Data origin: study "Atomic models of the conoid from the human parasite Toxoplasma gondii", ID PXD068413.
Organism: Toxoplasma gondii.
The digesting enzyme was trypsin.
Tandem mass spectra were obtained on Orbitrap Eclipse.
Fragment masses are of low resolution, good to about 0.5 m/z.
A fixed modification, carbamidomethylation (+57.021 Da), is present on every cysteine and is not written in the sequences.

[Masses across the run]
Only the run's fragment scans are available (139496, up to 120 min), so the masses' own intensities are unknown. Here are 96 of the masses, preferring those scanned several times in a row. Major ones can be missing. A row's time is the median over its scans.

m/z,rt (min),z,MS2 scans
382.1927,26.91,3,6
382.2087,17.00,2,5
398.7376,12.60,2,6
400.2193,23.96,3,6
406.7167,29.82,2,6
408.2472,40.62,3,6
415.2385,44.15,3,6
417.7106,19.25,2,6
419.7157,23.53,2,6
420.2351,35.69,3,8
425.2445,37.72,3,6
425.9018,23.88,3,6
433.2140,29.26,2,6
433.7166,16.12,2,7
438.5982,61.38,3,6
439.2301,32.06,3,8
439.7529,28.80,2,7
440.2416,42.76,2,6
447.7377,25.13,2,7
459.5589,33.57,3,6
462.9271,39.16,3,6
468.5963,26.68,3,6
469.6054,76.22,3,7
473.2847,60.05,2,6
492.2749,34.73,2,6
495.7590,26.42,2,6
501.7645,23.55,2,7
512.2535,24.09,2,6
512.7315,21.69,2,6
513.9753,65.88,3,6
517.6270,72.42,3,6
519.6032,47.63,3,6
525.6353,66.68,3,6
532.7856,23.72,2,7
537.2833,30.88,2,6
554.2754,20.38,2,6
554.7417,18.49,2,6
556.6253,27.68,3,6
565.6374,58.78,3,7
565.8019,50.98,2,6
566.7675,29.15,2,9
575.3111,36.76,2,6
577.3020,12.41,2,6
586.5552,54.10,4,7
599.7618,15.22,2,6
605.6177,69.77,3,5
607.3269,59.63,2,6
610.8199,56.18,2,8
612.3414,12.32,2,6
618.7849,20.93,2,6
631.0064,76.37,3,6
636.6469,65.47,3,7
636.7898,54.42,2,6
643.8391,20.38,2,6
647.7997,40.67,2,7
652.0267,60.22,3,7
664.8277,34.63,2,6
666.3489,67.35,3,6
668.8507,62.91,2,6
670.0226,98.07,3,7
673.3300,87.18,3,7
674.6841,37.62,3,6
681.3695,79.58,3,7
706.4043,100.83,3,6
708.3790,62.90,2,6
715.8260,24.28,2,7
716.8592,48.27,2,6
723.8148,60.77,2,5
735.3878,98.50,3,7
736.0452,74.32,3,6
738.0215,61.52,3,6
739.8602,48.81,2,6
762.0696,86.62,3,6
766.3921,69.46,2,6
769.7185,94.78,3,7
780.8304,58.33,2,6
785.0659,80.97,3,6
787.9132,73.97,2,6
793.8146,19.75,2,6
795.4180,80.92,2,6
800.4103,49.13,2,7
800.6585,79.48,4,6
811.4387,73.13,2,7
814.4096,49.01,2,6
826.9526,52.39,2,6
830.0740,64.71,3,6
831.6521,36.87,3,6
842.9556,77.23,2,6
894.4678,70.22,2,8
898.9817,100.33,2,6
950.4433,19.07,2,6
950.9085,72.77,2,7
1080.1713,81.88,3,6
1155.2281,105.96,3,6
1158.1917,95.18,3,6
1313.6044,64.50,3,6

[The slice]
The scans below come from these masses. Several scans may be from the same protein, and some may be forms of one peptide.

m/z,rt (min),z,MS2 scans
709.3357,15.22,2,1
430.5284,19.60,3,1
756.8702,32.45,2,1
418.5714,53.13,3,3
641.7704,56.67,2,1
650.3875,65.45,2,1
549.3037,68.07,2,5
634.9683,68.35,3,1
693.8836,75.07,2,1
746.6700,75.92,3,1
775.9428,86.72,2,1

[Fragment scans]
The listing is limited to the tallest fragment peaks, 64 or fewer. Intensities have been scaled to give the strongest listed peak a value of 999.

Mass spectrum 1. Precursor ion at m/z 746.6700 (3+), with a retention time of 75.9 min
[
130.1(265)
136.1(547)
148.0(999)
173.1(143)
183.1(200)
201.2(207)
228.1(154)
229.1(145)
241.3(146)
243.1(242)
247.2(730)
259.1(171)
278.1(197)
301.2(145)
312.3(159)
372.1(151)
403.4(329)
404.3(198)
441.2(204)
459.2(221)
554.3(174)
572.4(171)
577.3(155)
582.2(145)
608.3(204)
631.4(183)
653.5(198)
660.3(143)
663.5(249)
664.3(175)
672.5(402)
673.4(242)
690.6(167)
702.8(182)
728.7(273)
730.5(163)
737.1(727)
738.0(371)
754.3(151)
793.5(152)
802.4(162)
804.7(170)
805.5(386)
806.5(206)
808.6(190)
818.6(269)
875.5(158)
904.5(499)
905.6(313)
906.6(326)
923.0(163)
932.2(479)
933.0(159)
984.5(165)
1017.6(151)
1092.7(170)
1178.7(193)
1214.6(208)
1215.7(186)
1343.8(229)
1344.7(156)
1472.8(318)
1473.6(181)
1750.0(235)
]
Labelled peaks: 148.0: y1, 247.2: y2, 201.2: b2, 459.2: b4, 572.4: b5, 1214.6: b10, 608.3: b10++, 1343.8: b11, 672.5: b11++, 1472.8: b12, 737.1: b12++, 818.6: b13++, 875.5: b14++, 932.2: b15++, 130.1: y1-H2O, 183.1: b2-H2O, 312.3: b3-H2O, 441.2: b4-H2O, 554.3: b5-H2O, 653.5: b6-H2O, 663.5: b11-H2O++, 923.0: b15-H2O++, 173.1: a2, 136.1: Y immonium, 1215.7: b10 iso1, 1344.7: b11 iso1
Match: EAEELVEREEEEYNIEVE
Certainty: very high

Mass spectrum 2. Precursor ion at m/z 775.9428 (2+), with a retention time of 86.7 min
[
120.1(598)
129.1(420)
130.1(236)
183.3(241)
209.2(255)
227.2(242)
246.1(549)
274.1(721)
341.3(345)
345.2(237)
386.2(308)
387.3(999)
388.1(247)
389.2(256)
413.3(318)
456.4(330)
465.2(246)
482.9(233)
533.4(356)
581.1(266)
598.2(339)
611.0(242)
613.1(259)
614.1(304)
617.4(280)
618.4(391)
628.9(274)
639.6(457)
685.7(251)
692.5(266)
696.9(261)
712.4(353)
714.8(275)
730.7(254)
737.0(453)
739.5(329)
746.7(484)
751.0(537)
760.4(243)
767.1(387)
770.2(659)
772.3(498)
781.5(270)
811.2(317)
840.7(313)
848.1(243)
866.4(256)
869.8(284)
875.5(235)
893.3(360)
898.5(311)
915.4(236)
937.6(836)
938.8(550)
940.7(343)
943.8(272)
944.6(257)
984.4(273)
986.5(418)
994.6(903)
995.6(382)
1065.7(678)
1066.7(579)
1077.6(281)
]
Labelled peaks: 533.4: y5, 840.7: y8, 937.6: y9, 994.6: y10, 1065.7: y11, 639.6: y13++, 274.1: b2, 387.3: b3, 246.1: a2, 767.1: precursor-H2O++, 120.1: F immonium, 388.1: b3 iso1, 938.8: y9 iso1, 995.6: y10 iso1, 1066.7: y11 iso1
Match: CLLVAGPPPLPFAAK
Certainty: very high

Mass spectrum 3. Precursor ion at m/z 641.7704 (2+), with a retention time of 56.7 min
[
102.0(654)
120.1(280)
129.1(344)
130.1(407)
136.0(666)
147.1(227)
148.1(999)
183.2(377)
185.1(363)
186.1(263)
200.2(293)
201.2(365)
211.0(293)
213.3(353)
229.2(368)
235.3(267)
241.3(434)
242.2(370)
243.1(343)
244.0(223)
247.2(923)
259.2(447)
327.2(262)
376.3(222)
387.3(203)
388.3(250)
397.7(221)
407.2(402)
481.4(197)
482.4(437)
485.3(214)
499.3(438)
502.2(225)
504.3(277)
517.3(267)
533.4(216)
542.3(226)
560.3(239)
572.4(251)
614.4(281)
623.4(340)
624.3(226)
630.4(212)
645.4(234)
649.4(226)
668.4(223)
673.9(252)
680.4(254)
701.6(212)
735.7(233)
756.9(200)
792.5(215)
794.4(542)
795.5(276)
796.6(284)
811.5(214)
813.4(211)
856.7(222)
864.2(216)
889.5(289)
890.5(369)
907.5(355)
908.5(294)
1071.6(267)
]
Against scan 1, the neutral mass is about 955.46 Da lighter. Shared peaks include scan 1's y1 and y2. Shifted by that mass: scan 1's b10 to 259.2 (b2 here), b11 to 388.3 (b3 here), b12 to 517.3 (b4 here).
Labelled peaks: 148.1: y1, 247.2: y2, 376.3: y3, 259.2: b2, 388.3: b3, 517.3: b4, 680.4: b5, 794.4: b6, 907.5: b7, 499.3: b4-H2O, 889.5: b7-H2O, 102.0: a1, 136.0: Y immonium, 795.5: b6 iso1
Match: EEEEYNIEVE
Certainty: very high

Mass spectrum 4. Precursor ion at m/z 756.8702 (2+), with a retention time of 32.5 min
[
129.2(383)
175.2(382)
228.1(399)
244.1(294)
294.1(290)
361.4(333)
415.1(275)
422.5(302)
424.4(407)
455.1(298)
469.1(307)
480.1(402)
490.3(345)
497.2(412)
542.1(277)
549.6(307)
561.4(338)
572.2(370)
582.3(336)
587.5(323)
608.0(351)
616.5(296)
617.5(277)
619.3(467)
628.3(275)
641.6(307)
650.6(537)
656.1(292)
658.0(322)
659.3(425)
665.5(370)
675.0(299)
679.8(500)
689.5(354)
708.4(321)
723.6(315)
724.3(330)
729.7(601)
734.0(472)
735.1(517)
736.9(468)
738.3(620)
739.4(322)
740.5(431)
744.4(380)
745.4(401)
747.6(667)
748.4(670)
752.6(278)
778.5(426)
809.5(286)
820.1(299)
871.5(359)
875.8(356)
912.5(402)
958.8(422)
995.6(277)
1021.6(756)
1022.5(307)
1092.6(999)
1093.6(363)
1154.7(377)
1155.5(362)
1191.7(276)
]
Labelled peaks: 175.2: y1, 665.5: y6, 778.5: y7, 1021.6: y10, 1092.6: y11, 1191.7: y12, 294.1: a3, 1022.5: y10 iso1, 1093.6: y11 iso1
Match: M[+15.9949]SSVASGVLSQTSSR
Certainty: high

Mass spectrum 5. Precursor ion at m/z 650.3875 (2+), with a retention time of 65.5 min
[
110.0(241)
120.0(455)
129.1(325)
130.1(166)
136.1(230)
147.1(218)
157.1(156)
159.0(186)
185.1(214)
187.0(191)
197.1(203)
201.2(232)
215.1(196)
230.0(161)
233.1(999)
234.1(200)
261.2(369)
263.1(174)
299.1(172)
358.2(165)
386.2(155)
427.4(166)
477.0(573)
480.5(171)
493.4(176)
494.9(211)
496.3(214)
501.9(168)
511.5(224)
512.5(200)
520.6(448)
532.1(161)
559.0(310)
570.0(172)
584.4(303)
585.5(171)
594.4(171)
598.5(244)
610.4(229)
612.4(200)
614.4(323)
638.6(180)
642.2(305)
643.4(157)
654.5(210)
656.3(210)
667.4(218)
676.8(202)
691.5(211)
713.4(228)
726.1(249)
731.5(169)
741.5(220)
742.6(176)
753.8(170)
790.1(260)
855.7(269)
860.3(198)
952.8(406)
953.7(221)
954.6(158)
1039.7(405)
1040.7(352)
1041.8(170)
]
Labelled peaks: 147.1: y1, 654.5: y6, 741.5: y7, 855.7: y8, 952.8: y9, 477.0: y9++, 1039.7: y10, 520.6: y10++, 261.2: b2, 129.1: y1-H2O, 427.4: b4-H2O, 233.1: a2, 953.7: y9 iso1
Match: FISPNSPVVLVK
Certainty: very high

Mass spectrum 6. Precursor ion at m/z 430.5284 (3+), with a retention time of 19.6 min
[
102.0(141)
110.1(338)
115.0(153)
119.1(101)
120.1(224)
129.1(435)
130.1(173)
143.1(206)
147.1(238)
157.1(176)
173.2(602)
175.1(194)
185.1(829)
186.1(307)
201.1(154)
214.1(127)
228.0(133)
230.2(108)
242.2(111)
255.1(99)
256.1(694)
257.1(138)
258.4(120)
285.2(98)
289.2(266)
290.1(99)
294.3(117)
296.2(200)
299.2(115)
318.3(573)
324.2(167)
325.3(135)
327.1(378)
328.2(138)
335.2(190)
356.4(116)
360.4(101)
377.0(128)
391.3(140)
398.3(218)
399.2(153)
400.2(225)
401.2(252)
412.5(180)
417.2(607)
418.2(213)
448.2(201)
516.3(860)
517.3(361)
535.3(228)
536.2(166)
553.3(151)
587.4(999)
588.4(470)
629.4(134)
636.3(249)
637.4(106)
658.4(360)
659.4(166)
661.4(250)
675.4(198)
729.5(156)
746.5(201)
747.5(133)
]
Labelled peaks: 175.1: y1, 335.2: y2, 448.2: y3, 535.3: y4, 636.3: y5, 324.2: b2, 553.3: b4, 157.1: y1-H2O, 296.2: a2, 110.1: H immonium, 637.4: y5 iso1
Match: HWNDTTSICR
Certainty: very high

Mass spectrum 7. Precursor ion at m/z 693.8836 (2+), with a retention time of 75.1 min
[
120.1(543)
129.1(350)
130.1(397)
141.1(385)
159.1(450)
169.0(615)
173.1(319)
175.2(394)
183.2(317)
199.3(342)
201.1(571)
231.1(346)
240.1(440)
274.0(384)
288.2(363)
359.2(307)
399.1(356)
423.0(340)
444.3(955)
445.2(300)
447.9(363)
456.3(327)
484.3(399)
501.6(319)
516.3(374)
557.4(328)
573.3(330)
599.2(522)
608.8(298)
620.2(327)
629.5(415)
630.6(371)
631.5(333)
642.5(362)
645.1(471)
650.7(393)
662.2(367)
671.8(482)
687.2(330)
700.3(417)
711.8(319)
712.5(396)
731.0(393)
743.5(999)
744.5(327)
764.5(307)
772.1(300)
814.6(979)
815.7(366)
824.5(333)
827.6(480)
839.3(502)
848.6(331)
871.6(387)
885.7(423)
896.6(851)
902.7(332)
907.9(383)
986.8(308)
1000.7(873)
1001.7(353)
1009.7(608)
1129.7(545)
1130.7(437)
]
Labelled peaks: 175.2: y1, 288.2: y2, 642.5: y6, 743.5: y7, 814.6: y8, 885.7: y9, 1000.7: y10, 1129.7: y11, 159.1: b2, 573.3: b6, 141.1: b2-H2O, 240.1: b3-H2O, 484.3: b5-H2O, 744.5: y7 iso1, 815.7: y8 iso1, 1001.7: y10 iso1, 1130.7: y11 iso1
Match: ASVEDAATAVALLR
Certainty: very high

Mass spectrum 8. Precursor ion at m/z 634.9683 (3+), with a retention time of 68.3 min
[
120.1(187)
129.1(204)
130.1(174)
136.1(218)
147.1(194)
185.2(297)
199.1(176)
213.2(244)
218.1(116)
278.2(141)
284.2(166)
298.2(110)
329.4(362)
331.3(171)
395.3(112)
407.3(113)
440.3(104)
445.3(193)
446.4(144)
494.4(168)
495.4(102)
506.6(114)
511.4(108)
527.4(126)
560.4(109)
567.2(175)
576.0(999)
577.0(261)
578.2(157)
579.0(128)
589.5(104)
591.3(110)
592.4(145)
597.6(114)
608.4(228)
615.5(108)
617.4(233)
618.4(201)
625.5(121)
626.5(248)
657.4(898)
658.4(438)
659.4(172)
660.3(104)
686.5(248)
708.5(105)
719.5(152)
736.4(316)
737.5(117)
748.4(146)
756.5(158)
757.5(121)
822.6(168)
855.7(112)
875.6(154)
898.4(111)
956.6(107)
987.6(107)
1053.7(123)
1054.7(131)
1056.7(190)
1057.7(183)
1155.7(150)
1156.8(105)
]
Labelled peaks: 147.1: y1, 407.3: y3, 615.5: y5, 987.6: y9, 494.4: y9++, 1155.7: y11, 748.4: b6, 822.6: b15++, 129.1: y1-H2O, 686.5: y6 or y13++, 120.1: F immonium, 1156.8: y11 iso1
Match: ICEETDPADSVAAHFLK
Certainty: high

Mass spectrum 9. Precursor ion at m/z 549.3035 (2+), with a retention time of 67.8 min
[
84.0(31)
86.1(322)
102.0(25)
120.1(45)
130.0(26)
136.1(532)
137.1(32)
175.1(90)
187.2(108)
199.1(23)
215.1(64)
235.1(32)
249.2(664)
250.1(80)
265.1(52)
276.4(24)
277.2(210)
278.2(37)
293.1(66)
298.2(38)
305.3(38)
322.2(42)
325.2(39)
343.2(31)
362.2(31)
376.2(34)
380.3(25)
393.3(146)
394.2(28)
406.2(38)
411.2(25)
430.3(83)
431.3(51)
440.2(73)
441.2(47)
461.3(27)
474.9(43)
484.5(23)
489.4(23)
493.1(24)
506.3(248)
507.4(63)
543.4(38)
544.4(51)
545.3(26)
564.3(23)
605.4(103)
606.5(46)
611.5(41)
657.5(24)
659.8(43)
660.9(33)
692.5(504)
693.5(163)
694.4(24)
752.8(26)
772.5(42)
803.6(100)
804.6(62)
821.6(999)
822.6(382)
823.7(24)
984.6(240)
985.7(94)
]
Labelled peaks: 175.1: y1, 322.2: y2, 393.3: y3, 506.3: y4, 605.4: y5, 692.5: y6, 821.6: y7, 984.6: y8, 277.2: b2, 406.2: b3, 305.3: y2-NH3, 376.2: y3-NH3, 489.4: y4-NH3, 803.6: y7-H2O, 249.2: a2, 120.1: F immonium, 136.1: Y immonium, 394.2: y3 iso1, 507.4: y4 iso1, 606.5: y5 iso1, 693.5: y6 iso1, 822.6: y7 iso1, 985.7: y8 iso1
Match: LYESVLAFR
Certainty: very high

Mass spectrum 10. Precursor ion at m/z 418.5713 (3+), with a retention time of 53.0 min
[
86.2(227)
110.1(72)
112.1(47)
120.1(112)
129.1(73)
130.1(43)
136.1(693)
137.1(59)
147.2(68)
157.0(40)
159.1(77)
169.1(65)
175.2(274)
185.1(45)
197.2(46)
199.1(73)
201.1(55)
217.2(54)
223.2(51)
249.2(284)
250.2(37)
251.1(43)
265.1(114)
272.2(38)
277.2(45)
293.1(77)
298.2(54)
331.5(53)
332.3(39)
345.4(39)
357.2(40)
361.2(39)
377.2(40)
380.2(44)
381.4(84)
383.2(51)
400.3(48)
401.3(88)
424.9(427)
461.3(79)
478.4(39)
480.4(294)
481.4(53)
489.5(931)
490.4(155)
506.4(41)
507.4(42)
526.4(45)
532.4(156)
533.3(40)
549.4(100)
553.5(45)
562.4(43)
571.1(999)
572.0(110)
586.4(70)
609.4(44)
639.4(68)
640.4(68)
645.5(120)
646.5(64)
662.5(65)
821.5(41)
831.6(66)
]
Compared with scan 9, this peptide measures about 156.10 Da heavier. Recurring here: scan 9's b2 and y1. Moved by the same mass: scan 9's y2 to 478.4 (y3 here), y3 to 549.4 (y4 here), y4 to 662.5 (y5 here).
Labelled peaks: 175.2: y1, 478.4: y3, 549.4: y4, 662.5: y5, 381.4: y6++, 424.9: y7++, 489.5: y8++, 571.1: y9++, 277.2: b2, 532.4: y4-NH3, 645.5: y5-NH3, 480.4: y8-H2O++, 249.2: a2, 86.2: L/I immonium, 120.1: F immonium, 136.1: Y immonium, 533.3: y4-NH3 iso1, 646.5: y5-NH3 iso1
Match: LYESVLAFRR
Certainty: very high

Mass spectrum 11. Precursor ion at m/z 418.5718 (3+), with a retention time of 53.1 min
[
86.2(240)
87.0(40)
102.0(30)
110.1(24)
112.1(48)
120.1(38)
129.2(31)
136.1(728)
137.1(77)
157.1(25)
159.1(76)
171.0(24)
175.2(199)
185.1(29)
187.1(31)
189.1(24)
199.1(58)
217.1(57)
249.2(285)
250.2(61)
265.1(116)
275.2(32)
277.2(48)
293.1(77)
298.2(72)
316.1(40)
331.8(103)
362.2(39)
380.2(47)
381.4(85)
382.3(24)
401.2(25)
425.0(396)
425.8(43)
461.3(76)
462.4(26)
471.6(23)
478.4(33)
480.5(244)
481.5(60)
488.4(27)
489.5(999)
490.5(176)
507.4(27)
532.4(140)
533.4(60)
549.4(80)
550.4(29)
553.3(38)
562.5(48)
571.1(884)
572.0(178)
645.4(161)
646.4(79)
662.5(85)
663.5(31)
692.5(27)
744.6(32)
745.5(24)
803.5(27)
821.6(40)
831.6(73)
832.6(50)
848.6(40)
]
The same precursor as scan 10 and at about the same time. Recurring here: that scan's y1, y3, y4, y5, y6++, y7++, y8++ and y9++.
Labelled peaks: 175.2: y1, 478.4: y3, 549.4: y4, 662.5: y5, 331.8: y5++, 381.4: y6++, 848.6: y7, 425.0: y7++, 489.5: y8++, 571.1: y9++, 277.2: b2, 532.4: y4-NH3, 645.4: y5-NH3, 480.5: y8-H2O++, 249.2: a2, 86.2: L/I immonium, 120.1: F immonium, 136.1: Y immonium, 533.4: y4-NH3 iso1, 550.4: y4 iso1, 646.4: y5-NH3 iso1, 663.5: y5 iso1
Match: LYESVLAFRR
Certainty: very high

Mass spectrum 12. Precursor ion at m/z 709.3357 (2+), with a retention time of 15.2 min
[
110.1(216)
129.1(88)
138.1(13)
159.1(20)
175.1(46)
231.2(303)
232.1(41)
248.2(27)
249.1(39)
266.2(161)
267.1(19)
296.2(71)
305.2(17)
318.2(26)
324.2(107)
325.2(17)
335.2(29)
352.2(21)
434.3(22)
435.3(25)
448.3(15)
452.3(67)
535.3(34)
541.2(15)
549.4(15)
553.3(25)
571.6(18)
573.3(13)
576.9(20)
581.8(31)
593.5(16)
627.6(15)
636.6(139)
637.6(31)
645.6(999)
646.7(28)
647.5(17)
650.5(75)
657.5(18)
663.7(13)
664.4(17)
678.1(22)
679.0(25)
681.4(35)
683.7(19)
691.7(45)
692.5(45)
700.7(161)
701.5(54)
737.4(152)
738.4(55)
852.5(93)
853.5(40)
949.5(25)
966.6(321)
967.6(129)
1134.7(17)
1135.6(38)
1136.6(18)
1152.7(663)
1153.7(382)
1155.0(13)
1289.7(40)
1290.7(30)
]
Against scan 6, this peptide measures about 128.09 Da heavier. Recurring here: scan 6's y1, y2, y3 and y4. Moved by the same mass: scan 6's b2 to 452.3 (b3 here), b4 to 681.4 (b5 here).
Labelled peaks: 175.1: y1, 335.2: y2, 448.3: y3, 535.3: y4, 737.4: y6, 852.5: y7, 966.6: y8, 1152.7: y9, 1289.7: y10, 645.6: y10++, 266.2: b2, 452.3: b3, 681.4: b5, 318.2: y2-NH3, 949.5: y8-NH3, 1135.6: y9-NH3, 248.2: b2-H2O, 249.1: b2-NH3, 434.3: b3-H2O, 435.3: b3-NH3, 549.4: b4-NH3, 636.6: y10-H2O++ or y5, 700.7: precursor-H2O++, 110.1: H immonium, 738.4: y6 iso1, 853.5: y7 iso1, 967.6: y8 iso1, 1136.6: y9-NH3 iso1, 1153.7: y9 iso1, 1290.7: y10 iso1
Match: KHWNDTTSICR
Certainty: very high

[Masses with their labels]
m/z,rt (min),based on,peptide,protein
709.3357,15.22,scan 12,KHWNDTTSICR,Transmembrane protein (A0A125YHJ4)
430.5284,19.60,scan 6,HWNDTTSICR,Transmembrane protein (A0A125YHJ4)
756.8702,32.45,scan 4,M[+15.9949]SSVASGVLSQTSSR,High-temperature-induced dauer-formation protein (S8EWH2)
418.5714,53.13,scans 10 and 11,LYESVLAFRR,Transmembrane protein (A0A125YHJ4)
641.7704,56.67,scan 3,EEEEYNIEVE,Transmembrane protein (A0A125YHJ4)
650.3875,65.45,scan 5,FISPNSPVVLVK,Phosphatidylcholine transfer protein (A0A125YIF3)
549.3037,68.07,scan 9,LYESVLAFR,Transmembrane protein (A0A125YHJ4)
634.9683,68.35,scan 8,ICEETDPADSVAAHFLK,Citrate synthase (A0A125YJE0)
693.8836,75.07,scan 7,ASVEDAATAVALLR,Phosphatidylcholine transfer protein (A0A125YIF3)
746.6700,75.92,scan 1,EAEELVEREEEEYNIEVE,Transmembrane protein (A0A125YHJ4)
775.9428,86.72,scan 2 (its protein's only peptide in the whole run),CLLVAGPPPLPFAAK,Transmembrane protein (S8GVI5) (rests on one peptide)

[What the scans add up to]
- Scans 1, 3, 6, 9, 10, 11 and 12: 6 peptides of Transmembrane protein (TGME49_215980, A0A125YHJ4). These scans cover residues 93-102, 175-185 and 193-210 of its 210 residues.
- Scans 5 and 7: 2 peptides of Phosphatidylcholine transfer protein (TGME49_231000, A0A125YIF3). These scans cover residues 97-110 and 675-686 of its 857 residues.